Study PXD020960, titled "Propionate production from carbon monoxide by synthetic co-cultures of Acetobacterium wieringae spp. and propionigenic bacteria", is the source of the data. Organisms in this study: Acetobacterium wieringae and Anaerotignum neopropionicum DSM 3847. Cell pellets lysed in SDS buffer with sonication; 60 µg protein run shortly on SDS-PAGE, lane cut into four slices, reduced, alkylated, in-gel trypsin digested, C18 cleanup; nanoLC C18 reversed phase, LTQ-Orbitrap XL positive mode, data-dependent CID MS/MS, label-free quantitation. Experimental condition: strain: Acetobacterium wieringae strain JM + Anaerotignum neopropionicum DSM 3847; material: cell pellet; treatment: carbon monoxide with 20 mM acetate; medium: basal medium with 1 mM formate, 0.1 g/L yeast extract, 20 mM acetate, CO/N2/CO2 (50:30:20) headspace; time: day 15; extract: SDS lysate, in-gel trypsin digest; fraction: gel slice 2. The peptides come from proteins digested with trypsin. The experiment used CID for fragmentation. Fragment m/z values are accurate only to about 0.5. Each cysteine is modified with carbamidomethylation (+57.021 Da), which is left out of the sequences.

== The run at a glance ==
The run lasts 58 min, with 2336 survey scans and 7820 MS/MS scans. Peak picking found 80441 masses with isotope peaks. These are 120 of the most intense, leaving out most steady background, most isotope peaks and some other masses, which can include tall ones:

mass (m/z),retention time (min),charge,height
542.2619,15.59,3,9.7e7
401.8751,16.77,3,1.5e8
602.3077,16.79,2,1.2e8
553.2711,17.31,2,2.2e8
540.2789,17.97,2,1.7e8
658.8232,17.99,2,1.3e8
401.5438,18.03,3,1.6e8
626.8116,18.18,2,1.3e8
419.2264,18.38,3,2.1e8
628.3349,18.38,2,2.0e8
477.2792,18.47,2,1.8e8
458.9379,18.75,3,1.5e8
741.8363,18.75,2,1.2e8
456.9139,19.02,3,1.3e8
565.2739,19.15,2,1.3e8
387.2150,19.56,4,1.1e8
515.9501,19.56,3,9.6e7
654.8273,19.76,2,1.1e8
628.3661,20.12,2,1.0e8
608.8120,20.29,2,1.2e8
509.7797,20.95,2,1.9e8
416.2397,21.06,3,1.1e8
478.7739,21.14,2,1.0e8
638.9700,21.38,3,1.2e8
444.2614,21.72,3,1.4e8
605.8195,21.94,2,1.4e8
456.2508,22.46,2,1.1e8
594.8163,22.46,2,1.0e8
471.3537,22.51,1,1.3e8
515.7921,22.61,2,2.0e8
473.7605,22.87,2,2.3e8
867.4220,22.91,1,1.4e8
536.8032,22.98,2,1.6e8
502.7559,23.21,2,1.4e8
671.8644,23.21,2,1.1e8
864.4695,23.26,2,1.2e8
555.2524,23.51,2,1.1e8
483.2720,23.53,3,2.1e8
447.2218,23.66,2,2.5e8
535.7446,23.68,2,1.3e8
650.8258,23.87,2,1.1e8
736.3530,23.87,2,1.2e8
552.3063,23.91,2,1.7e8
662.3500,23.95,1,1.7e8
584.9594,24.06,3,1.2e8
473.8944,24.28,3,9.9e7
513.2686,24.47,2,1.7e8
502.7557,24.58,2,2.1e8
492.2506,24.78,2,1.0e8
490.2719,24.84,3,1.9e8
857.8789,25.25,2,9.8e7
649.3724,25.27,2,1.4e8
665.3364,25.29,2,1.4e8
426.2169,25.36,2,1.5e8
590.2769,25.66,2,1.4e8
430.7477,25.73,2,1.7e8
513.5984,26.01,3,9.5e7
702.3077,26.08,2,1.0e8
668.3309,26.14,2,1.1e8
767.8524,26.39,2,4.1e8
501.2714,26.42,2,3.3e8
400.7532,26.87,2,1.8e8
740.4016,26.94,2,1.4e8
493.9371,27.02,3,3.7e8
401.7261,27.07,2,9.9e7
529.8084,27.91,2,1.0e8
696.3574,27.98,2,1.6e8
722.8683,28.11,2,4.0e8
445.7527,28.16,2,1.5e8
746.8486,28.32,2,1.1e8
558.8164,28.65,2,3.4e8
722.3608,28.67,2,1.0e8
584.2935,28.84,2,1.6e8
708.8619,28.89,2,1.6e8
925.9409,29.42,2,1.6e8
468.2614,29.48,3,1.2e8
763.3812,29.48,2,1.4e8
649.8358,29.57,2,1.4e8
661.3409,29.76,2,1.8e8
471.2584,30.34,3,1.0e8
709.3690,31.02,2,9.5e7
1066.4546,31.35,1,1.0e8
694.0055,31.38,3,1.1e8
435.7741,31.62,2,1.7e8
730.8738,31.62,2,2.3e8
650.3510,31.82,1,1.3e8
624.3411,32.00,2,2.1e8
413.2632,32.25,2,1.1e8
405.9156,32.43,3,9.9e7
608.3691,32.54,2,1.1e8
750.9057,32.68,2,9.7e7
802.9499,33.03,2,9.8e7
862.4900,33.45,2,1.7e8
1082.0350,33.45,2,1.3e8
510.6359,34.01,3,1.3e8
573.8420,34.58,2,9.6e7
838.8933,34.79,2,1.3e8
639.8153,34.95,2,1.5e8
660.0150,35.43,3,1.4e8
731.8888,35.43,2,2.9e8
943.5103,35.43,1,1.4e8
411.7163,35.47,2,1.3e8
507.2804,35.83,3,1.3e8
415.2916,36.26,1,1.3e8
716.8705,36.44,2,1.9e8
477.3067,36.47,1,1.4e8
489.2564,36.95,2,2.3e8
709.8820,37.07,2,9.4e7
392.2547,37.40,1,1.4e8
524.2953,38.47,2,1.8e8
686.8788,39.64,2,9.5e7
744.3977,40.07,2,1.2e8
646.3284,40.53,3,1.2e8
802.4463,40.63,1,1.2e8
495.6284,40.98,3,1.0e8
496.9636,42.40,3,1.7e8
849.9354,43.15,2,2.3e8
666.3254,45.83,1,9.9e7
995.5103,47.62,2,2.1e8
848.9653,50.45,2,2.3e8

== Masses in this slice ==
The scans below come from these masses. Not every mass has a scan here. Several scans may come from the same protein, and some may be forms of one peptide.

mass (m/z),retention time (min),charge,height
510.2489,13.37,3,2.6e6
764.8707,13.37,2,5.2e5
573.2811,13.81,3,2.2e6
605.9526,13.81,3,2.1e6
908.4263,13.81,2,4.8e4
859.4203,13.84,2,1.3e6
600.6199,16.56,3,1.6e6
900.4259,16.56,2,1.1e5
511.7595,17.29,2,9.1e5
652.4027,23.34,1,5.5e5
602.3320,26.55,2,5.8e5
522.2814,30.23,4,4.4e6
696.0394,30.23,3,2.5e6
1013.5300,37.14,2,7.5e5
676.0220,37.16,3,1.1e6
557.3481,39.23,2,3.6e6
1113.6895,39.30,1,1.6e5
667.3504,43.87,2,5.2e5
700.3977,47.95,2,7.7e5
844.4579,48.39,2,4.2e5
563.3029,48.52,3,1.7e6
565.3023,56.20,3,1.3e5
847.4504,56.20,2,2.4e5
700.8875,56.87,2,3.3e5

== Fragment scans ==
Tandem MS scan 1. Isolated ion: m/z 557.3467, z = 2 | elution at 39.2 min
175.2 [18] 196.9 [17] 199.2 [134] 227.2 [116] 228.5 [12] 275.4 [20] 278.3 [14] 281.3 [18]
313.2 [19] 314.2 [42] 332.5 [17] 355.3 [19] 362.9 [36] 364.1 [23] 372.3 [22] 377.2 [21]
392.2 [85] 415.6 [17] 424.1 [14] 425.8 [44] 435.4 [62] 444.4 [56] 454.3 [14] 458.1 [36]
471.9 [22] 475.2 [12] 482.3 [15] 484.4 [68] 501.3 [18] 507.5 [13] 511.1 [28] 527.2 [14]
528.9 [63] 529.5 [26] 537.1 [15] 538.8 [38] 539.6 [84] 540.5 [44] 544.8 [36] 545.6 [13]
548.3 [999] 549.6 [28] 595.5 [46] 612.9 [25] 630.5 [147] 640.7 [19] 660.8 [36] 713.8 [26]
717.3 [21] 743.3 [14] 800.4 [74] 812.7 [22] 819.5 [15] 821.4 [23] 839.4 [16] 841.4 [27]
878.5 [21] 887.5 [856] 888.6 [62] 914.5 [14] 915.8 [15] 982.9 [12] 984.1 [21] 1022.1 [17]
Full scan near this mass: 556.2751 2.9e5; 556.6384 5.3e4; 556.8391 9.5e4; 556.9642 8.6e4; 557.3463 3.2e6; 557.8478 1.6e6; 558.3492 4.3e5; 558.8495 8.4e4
Annotated peaks: 199.2: a2 | 227.2: b2 | 314.2: b3 | 372.3: y7++ | 392.2: y8-H2O++ or y8-NH3++ | 444.4: y9++ | 548.3: precursor-H2O++ | 595.5: b6-H2O | 630.5: y6 | 800.4: y8 | 821.4: b8-H2O | 878.5: b9-H2O | 887.5: y9 | 888.6: y9 iso1
Best candidate: ILSGIELLGAK (firm, 99%)
Source protein: Arginine biosynthesis bifunctional protein ArgJ (argJ, A0ABY6HDT3, Acetobacterium wieringae)

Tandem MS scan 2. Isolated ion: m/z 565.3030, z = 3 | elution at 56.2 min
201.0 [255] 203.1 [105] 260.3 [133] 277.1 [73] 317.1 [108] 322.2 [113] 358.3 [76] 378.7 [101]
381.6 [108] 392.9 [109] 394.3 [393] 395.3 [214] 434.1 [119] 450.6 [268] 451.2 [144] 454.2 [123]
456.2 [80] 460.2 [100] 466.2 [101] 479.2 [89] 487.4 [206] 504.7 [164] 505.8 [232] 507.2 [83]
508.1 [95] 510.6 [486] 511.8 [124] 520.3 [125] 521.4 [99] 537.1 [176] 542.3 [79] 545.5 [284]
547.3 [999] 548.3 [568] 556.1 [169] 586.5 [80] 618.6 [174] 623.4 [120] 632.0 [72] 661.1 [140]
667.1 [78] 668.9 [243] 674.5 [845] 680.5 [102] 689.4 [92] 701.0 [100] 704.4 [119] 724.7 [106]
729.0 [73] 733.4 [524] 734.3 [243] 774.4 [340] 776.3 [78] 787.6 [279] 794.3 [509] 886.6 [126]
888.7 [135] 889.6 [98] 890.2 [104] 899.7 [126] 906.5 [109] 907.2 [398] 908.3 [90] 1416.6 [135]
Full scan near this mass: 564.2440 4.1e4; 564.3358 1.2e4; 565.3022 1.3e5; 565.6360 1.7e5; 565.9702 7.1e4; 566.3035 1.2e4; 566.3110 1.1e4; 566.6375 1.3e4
Annotated peaks: 260.3: y2 | 317.1: y3 | 358.3: b3 | 394.3: y7++ | 451.2: y8++ | 454.2: b8++ | 510.6: b9++ | 537.1: y10++ | 545.5: y5 | 618.6: y11++ | 668.9: y12++ | 674.5: y6 | 680.5: b12-H2O++ | 689.4: b12++ | 733.4: y13++ | 774.4: b14++ | 776.3: b7-H2O | 787.6: y7 | 794.3: b7
Best candidate: DLETYTALIEDLGLK (firm, 99%)
Source protein: Tripartite tricarboxylate transporter family receptor (CLNEO_14210, A0A136WG81, Anaerotignum neopropionicum)

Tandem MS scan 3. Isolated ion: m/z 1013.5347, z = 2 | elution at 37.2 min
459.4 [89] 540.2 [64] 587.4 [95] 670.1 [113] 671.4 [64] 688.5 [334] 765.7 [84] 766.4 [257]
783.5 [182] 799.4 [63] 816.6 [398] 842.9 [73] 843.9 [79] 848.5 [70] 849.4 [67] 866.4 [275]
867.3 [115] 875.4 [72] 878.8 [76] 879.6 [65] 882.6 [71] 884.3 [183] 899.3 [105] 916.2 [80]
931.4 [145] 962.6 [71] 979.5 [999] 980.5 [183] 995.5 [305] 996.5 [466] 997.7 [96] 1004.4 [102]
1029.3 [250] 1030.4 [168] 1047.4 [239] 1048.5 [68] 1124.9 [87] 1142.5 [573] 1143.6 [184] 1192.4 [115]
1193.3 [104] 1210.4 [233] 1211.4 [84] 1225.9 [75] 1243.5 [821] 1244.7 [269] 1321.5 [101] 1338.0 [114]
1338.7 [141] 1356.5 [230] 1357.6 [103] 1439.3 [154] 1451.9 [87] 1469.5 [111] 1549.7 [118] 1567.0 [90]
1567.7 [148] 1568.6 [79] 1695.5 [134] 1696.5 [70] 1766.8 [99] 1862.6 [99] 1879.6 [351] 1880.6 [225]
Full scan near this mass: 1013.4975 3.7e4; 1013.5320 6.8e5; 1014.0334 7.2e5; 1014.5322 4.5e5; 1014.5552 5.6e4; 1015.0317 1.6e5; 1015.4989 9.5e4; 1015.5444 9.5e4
Annotated peaks: 459.4: y4 | 540.2: b5-NH3 | 587.4: y5 | 670.1: b6 | 671.4: y6-NH3 | 688.5: y6 | 766.4: b7-NH3 | 783.5: b7 | 799.4: y7-NH3 | 816.6: y7 | 866.4: b8-H2O | 884.3: b8 | 979.5: y8 | 980.5: y8 iso1 | 1004.4: precursor-H2O++ | 1029.3: b9-H2O | 1047.4: b9 | 1048.5: b9 iso1 | 1142.5: y9 | 1143.6: y9 iso1 | 1192.4: b10-H2O | 1193.3: b10-H2O iso1 | 1210.4: b10 | 1211.4: b10 iso1 | 1243.5: y10 | 1244.7: y10 iso1 | 1321.5: b11-NH3 | 1338.7: b11 or y11-H2O | 1356.5: y11 | 1357.6: y11 iso1 | 1469.5: y12 | 1549.7: b13-H2O | 1567.7: b13 | 1568.6: b13 iso1 | 1695.5: b14 | 1696.5: b14 iso1 | 1766.8: b15 | 1879.6: b16 | 1880.6: b16 iso1
Best candidate: LANEELLTYYQTQQALK (firm, 99%)
Source protein: Peptidylprolyl isomerase (FXB42_11515, A0A5D0WJC3, Acetobacterium wieringae)

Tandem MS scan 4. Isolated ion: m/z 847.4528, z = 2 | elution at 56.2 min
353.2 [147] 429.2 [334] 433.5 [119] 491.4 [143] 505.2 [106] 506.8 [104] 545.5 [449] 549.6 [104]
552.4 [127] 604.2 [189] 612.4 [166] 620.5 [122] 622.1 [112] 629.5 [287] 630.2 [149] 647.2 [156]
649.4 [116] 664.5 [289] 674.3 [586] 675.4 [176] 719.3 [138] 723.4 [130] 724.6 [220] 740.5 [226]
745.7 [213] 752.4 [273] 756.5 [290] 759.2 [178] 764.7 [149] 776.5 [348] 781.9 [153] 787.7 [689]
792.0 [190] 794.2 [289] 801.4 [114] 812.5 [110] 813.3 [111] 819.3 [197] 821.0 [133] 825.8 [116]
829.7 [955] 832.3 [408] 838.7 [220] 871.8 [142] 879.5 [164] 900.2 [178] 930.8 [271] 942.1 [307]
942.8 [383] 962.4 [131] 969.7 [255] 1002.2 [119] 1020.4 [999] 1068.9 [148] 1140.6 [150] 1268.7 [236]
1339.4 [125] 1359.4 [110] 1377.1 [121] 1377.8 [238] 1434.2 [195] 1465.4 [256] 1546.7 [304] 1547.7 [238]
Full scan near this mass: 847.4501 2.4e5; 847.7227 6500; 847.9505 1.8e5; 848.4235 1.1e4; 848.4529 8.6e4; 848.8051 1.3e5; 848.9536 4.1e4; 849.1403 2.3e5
Same neutral mass as scan 2, in a different charge state and at about the same time. The peaks in common include scan 2's b7, y5, y6 and y7.
Annotated peaks: 545.5: y5 | 604.2: b5-H2O | 622.1: b5 | 674.3: y6 | 675.4: y6 iso1 | 723.4: b6 | 787.7: y7 | 794.2: b7 | 838.7: precursor-H2O++ | 1020.4: b9 | 1377.8: b12
Best candidate: DLETYTALIEDLGLK (firm, 99%)
Source protein: Tripartite tricarboxylate transporter family receptor (CLNEO_14210, A0A136WG81, Anaerotignum neopropionicum)

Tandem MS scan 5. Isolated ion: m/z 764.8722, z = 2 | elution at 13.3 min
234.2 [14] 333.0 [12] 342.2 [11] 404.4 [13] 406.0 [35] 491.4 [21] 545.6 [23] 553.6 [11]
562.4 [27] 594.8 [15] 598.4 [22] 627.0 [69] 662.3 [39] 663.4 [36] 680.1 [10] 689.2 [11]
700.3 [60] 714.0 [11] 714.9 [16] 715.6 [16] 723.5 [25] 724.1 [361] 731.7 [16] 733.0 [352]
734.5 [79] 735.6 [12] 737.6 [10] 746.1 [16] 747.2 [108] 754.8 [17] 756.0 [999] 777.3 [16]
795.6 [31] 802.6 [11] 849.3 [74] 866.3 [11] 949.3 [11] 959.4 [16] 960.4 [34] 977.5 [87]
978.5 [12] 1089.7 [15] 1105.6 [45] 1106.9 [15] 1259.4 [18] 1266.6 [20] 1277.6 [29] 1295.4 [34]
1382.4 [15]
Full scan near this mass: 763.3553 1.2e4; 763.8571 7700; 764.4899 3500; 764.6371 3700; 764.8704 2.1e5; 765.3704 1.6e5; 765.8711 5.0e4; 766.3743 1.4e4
Annotated peaks: 234.2: y2 | 491.4: y5 | 562.4: y6 | 627.0: y12++ | 662.3: b5-H2O | 700.3: y13++ | 734.5: y8 | 735.6: y8 iso1 | 756.0: precursor-H2O++ | 795.6: b6 | 849.3: b7-NH3 | 960.4: y10-NH3 | 977.5: y10 | 978.5: y10 iso1 | 1105.6: y11 | 1277.6: b12-H2O
Best candidate: EFM(+15.99)KQDATASAVSK (firm, 99%)
Source protein: Peptidylprolyl isomerase (FXB42_11515, A0A5D0WJC3, Acetobacterium wieringae)

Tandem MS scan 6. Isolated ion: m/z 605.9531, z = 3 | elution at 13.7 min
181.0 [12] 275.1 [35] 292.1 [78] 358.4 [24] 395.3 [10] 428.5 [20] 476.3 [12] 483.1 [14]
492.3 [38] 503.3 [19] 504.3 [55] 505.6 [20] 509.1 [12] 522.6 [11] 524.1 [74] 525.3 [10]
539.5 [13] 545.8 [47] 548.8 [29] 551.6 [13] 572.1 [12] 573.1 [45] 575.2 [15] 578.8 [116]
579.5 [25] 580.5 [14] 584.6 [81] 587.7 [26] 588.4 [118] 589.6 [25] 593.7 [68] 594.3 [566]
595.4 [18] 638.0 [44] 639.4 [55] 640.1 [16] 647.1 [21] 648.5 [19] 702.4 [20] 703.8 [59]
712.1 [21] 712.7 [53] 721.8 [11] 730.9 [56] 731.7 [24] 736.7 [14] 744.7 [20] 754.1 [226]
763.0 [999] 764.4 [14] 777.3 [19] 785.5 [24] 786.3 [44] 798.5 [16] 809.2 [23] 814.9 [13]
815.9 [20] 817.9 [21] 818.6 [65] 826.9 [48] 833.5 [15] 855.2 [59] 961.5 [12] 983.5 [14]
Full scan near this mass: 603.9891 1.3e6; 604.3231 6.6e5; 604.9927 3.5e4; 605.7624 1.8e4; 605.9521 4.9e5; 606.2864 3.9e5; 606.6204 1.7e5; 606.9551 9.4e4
Annotated peaks: 292.1: b2 | 492.3: y8++ | 524.1: y4 | 525.3: y4 iso1 | 548.8: y9++ | 584.6: y10++ | 754.1: y6 | 763.0: y13++ | 855.2: y7
Best candidate: YQTQQALKTDDETM(+15.99)K (firm, 99%)
Source protein: Peptidylprolyl isomerase (FXB42_11515, A0A5D0WJC3, Acetobacterium wieringae)

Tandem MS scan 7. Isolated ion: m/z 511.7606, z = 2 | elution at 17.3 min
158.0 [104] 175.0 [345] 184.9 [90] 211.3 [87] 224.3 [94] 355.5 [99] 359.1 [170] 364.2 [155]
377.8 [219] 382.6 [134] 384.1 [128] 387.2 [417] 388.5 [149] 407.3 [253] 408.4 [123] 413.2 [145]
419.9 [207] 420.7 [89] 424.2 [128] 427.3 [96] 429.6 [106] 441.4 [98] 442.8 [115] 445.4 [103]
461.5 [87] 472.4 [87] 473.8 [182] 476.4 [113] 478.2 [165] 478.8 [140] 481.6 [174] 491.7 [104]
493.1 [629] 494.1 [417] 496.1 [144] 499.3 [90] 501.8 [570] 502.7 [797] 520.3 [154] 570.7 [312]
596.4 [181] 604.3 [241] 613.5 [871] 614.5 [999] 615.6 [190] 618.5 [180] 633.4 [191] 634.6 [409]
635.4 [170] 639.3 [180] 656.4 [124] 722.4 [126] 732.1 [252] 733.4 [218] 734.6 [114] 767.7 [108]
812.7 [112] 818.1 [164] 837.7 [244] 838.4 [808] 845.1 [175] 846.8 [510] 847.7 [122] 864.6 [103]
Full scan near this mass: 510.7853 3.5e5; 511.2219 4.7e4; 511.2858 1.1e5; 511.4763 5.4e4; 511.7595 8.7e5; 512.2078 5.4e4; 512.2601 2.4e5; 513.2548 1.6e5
Annotated peaks: 384.1: b4 or y6++ | 419.9: y7++ | 476.4: y4 or y8++ | 502.7: precursor-H2O++ | 639.3: y5 | 838.4: y7
Best candidate: ALAQYAEEK (good, 95%)
Source protein: Peptidylprolyl isomerase (FXB42_11515, A0A5D0WJC3, Acetobacterium wieringae)

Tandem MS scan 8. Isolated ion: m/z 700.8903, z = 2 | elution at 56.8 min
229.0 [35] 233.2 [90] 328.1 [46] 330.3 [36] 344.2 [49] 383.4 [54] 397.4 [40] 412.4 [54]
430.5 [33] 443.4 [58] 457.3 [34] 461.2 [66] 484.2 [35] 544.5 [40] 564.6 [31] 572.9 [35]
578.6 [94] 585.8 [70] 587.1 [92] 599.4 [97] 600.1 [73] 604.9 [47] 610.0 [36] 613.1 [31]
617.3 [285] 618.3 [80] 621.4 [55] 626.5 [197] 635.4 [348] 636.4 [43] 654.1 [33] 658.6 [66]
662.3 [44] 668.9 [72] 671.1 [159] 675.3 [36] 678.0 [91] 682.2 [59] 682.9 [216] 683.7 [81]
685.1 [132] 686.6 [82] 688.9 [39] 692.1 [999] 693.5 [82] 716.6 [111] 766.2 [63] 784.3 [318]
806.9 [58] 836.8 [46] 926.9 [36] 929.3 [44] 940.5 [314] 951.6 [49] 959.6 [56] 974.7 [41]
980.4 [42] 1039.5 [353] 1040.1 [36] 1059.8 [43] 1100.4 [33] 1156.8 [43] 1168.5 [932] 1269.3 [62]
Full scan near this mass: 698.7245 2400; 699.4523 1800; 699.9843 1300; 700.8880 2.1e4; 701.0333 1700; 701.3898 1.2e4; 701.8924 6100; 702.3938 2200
Annotated peaks: 229.0: b2 | 233.2: y2 | 344.2: y3-H2O | 457.3: b4 | 461.2: y4 | 587.1: y10++ | 599.4: y5-H2O | 617.3: y5 | 618.3: y5 iso1 | 626.5: b11-H2O++ | 635.4: b11++ | 685.1: b6 | 692.1: precursor-H2O++ | 716.6: y6 | 784.3: b7 | 940.5: b8 | 1039.5: b9 | 1168.5: b10
Best candidate: DILDDLVRVETL (firm, 99%)
Source protein: Peptidylprolyl isomerase (FXB42_11515, A0A5D0WJC3, Acetobacterium wieringae)

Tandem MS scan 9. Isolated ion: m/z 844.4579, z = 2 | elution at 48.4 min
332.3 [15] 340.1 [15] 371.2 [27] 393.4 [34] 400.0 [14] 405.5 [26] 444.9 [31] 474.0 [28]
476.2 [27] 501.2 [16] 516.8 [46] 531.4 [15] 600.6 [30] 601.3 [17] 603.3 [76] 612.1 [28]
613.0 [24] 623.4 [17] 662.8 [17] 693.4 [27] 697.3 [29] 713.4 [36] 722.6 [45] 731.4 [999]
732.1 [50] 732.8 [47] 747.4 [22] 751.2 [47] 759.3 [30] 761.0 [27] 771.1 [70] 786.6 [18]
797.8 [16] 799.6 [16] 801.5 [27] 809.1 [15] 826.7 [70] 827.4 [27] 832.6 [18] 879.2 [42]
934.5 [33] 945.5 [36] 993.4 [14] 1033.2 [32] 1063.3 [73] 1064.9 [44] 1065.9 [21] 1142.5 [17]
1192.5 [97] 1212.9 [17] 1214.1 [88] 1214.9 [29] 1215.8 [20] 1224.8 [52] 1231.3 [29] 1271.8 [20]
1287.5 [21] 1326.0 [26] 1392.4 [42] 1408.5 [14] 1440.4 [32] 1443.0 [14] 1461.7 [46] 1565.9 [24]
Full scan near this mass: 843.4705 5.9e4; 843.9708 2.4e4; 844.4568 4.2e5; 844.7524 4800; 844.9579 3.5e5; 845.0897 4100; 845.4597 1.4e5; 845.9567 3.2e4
Annotated peaks: 476.2: y4 | 731.4: y13++ | 751.2: y6 | 879.2: y7 | 1063.3: y9 | 1192.5: y10 | 1440.4: b13 | 1461.7: y13
Best candidate: LLPGDEALQQFLDTK (good, 90%)
Source protein: Peptidylprolyl isomerase (FXB42_11515, A0A5D0WJC3, Acetobacterium wieringae)

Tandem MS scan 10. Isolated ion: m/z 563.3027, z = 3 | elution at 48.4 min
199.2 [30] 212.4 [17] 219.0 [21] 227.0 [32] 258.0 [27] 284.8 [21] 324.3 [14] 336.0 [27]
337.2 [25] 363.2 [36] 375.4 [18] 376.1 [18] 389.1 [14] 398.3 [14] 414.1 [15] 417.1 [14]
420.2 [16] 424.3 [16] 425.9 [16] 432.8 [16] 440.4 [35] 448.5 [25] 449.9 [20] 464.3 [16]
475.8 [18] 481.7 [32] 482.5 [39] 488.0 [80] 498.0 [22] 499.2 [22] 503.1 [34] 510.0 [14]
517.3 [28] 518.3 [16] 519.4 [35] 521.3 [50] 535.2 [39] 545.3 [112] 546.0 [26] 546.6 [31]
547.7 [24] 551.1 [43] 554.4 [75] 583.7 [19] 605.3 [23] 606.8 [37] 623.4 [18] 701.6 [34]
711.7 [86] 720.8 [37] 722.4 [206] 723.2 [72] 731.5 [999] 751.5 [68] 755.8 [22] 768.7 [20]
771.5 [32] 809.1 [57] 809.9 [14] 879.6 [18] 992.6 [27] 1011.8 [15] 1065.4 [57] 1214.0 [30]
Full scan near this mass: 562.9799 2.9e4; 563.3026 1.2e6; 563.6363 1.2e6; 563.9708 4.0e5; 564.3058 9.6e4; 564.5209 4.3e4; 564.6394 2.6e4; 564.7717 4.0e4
Annotated peaks: 199.2: a2 | 227.0: b2 | 440.4: y7++ | 488.0: y8-H2O++ or y8-NH3++ | 606.8: b11++ | 711.7: b13-H2O++ | 720.8: b13++ | 722.4: y13-H2O++ | 731.5: y13++ | 751.5: y6 | 992.6: y8 | 1065.4: b10
Best candidate: LLPGDEALQQFLDTK (firm, 99%)
Source protein: Peptidylprolyl isomerase (FXB42_11515, A0A5D0WJC3, Acetobacterium wieringae)

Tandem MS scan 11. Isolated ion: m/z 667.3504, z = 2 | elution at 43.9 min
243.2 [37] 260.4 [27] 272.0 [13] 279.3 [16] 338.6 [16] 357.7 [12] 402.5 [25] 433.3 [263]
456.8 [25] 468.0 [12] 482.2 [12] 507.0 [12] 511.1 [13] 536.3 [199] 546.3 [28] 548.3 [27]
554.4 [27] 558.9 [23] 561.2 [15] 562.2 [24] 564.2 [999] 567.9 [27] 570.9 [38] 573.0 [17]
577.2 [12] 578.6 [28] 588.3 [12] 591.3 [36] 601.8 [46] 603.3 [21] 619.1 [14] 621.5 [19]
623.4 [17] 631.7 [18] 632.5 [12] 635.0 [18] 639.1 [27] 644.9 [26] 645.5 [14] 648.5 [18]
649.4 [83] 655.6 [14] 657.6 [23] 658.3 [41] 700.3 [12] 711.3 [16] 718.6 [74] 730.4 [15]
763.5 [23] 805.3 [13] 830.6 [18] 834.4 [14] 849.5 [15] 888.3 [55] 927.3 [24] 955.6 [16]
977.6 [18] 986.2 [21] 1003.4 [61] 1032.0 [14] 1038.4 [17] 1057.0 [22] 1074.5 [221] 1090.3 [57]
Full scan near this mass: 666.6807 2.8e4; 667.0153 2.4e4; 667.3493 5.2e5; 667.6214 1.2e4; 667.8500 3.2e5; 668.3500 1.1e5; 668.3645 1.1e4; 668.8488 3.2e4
Annotated peaks: 601.8: y11++ | 658.3: precursor-H2O++ | 888.3: y8 | 1003.4: y9 | 1074.5: y10 | 1090.3: b10
Best candidate: MQADGIFDVLPK (good, 90%)
Source protein: Small ribosomal subunit protein uS2 (rpsB, A0A136WF63, Anaerotignum neopropionicum)

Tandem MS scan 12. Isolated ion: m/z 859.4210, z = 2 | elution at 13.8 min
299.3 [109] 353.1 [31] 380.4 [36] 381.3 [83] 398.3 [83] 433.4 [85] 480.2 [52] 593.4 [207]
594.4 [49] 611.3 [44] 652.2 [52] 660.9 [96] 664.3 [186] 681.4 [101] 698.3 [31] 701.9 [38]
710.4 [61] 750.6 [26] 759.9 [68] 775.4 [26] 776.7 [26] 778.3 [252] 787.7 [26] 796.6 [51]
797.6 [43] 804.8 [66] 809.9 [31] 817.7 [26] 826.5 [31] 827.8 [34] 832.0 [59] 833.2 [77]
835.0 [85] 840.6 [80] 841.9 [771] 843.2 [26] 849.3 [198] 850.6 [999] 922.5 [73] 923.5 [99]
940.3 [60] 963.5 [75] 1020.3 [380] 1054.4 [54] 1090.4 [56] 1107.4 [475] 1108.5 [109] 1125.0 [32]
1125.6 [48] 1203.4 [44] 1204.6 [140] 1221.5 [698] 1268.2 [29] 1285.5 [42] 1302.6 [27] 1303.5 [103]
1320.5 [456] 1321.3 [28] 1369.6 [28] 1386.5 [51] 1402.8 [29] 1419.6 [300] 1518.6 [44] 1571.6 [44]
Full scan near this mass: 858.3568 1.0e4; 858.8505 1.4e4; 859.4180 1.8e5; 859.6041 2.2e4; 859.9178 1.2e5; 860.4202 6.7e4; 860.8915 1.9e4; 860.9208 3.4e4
Annotated peaks: 299.3: b3 | 380.4: b4-H2O | 381.3: b4-NH3 | 398.3: b4 | 433.4: y4 | 480.2: b5-NH3 | 593.4: b6-H2O or y5 | 611.3: b6 | 660.9: y13++ | 664.3: y6 | 681.4: b7-NH3 | 698.3: b7 | 710.4: y14++ | 759.9: y15++ | 778.3: y7 | 849.3: y8 | 850.6: precursor-H2O++ | 922.5: b10-H2O | 923.5: b10-NH3 | 940.3: b10 | 963.5: y9 | 1020.3: y10 | 1054.4: b11 | 1090.4: y11-NH3 | 1107.4: y11 | 1125.6: b12 | 1203.4: y12-H2O | 1204.6: y12-NH3 | 1221.5: y12 | 1285.5: b13 | 1302.6: y13-H2O | 1303.5: y13-NH3 | 1320.5: y13 | 1321.3: y13 iso1 | 1369.6: b14-NH3 | 1386.5: b14 | 1402.8: y14-NH3 | 1419.6: y14 | 1518.6: y15
Best candidate: QAVVVNSGNANACTGQK (firm, 99%)
Source protein: Arginine biosynthesis bifunctional protein ArgJ (argJ, A0ABY6HDT3, Acetobacterium wieringae)

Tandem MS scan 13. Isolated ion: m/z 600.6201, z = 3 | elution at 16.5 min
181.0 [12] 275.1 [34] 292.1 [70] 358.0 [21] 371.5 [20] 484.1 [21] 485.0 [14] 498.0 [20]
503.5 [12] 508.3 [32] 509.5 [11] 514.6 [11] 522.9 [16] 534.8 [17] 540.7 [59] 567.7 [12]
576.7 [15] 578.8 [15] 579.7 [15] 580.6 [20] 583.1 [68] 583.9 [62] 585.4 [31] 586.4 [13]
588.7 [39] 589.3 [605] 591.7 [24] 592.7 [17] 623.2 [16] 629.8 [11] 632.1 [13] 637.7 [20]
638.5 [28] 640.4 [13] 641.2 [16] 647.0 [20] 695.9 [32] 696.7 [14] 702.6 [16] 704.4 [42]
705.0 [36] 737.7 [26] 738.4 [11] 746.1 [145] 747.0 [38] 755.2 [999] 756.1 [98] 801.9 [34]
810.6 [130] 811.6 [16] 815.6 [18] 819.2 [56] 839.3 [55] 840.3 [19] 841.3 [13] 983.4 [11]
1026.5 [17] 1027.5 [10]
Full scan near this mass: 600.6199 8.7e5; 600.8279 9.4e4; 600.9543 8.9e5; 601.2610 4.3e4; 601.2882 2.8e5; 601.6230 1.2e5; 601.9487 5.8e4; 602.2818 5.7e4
Relative to scan 6, this peptide measures about 16.00 Da lighter. Recurring here: that scan's b2. Shifted by that mass, divided by the ion's charge: that scan's y4 to 508.3, y7 to 839.3, y8++ to 484.1, y13++ to 755.2.
Annotated peaks: 275.1: b2-NH3 | 292.1: b2 | 484.1: y8++ | 508.3: y4 | 589.3: b10++ | 647.0: b11++ | 704.4: y12++ | 746.1: y13-H2O++ | 755.2: y13++ | 839.3: y7 | 840.3: y7 iso1
Best candidate: YQTQQALKTDDETMK (firm, 99%)
Source protein: Peptidylprolyl isomerase (FXB42_11515, A0A5D0WJC3, Acetobacterium wieringae)

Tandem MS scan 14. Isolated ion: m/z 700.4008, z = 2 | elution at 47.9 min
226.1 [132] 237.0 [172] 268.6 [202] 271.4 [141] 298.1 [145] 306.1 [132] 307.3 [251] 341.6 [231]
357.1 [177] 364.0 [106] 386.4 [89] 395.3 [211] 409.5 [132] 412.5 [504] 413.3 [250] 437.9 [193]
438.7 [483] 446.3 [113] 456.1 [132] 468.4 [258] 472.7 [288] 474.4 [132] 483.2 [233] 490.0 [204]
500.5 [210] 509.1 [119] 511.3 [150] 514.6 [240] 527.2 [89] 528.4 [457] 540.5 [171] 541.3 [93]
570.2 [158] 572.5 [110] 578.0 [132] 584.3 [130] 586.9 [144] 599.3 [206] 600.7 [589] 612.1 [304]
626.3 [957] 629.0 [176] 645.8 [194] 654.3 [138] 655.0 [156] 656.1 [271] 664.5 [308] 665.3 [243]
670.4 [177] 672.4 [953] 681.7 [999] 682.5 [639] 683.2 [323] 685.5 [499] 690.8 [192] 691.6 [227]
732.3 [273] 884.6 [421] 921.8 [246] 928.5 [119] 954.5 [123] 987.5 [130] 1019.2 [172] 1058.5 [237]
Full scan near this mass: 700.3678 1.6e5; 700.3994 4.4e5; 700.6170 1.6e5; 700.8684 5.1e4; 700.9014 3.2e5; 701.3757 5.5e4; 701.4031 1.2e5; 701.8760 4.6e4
Annotated peaks: no ion series assigned
Best candidate: unidentified

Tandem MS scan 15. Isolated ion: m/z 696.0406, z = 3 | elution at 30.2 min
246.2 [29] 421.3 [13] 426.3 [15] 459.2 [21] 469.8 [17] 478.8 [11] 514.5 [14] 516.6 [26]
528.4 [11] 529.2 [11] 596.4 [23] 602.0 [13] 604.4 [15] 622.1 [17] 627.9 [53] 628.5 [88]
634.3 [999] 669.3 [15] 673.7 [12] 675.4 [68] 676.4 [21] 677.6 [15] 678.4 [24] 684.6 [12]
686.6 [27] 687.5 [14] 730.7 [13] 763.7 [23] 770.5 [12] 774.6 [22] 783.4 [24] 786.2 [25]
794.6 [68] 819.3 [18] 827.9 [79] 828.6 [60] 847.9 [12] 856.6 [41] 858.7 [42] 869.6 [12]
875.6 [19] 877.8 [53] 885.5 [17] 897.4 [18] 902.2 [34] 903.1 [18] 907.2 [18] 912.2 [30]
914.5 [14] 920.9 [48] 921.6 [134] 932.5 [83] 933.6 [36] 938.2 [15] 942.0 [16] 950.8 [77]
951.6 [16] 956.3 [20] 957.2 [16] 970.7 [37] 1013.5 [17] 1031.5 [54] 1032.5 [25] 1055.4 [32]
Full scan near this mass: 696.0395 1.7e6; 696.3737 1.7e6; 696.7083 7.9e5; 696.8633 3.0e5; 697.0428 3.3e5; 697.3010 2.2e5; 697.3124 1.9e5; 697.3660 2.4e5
Annotated peaks: 246.2: y2 | 516.6: y10++ | 634.3: y18+++ | 675.4: y6 | 676.4: y6 iso1 | 774.6: y7 | 794.6: y15++ | 856.6: b17++ | 858.7: y16++ | 902.2: y17++ | 920.9: b18++ | 932.5: y9 | 933.6: y9 iso1 | 950.8: y18++ | 970.7: b19++ | 1031.5: y10 | 1032.5: y10 iso1 | 1055.4: b10
Best candidate: ADPSKELNTVVGTVGKDEVK (firm, 99%)
Source protein: Peptidylprolyl isomerase (FXB42_11515, A0A5D0WJC3, Acetobacterium wieringae)

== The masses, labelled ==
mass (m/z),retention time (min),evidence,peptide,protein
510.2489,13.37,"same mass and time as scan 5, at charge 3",EFM(+15.99)KQDATASAVSK,Peptidylprolyl isomerase (A0A5D0WJC3)
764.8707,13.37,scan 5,EFM(+15.99)KQDATASAVSK,Peptidylprolyl isomerase (A0A5D0WJC3)
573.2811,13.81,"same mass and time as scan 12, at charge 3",QAVVVNSGNANACTGQK,argJ
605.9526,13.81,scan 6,YQTQQALKTDDETM(+15.99)K,Peptidylprolyl isomerase (A0A5D0WJC3)
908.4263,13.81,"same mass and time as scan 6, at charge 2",YQTQQALKTDDETM(+15.99)K,Peptidylprolyl isomerase (A0A5D0WJC3)
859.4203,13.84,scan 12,QAVVVNSGNANACTGQK,argJ
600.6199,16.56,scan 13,YQTQQALKTDDETMK,Peptidylprolyl isomerase (A0A5D0WJC3)
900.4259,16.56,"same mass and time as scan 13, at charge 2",YQTQQALKTDDETMK,Peptidylprolyl isomerase (A0A5D0WJC3)
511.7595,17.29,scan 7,ALAQYAEEK,Peptidylprolyl isomerase (A0A5D0WJC3)
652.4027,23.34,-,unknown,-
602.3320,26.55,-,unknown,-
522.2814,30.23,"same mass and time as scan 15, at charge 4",ADPSKELNTVVGTVGKDEVK,Peptidylprolyl isomerase (A0A5D0WJC3)
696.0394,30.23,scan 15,ADPSKELNTVVGTVGKDEVK,Peptidylprolyl isomerase (A0A5D0WJC3)
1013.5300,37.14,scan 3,LANEELLTYYQTQQALK,Peptidylprolyl isomerase (A0A5D0WJC3)
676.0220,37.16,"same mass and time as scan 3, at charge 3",LANEELLTYYQTQQALK,Peptidylprolyl isomerase (A0A5D0WJC3)
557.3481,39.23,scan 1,ILSGIELLGAK,argJ
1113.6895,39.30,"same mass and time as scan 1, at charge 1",ILSGIELLGAK,argJ
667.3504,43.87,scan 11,MQADGIFDVLPK,rpsB
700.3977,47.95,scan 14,unknown,-
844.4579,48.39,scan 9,LLPGDEALQQFLDTK,Peptidylprolyl isomerase (A0A5D0WJC3)
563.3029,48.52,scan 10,LLPGDEALQQFLDTK,Peptidylprolyl isomerase (A0A5D0WJC3)
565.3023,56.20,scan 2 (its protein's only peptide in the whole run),DLETYTALIEDLGLK,Tripartite tricarboxylate transporter family receptor (A0A136WG81) (rests on one peptide)
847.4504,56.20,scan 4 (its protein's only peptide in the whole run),DLETYTALIEDLGLK,Tripartite tricarboxylate transporter family receptor (A0A136WG81) (rests on one peptide)
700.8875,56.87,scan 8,DILDDLVRVETL,Peptidylprolyl isomerase (A0A5D0WJC3)

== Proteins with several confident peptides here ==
- Scans 1 and 12: 2 peptides of Arginine biosynthesis bifunctional protein ArgJ (argJ, A0ABY6HDT3, Acetobacterium wieringae). These scans cover residues 70-86 and 126-136 of its 407 residues.
- Scans 3, 5, 6, 7, 8, 9, 10, 13 and 15: 7 peptides of Peptidylprolyl isomerase (FXB42_11515, A0A5D0WJC3, Acetobacterium wieringae). These scans cover residues 82-93, 170-189, 197-220, 235-243, 266-280 and 289-302 of its 495 residues.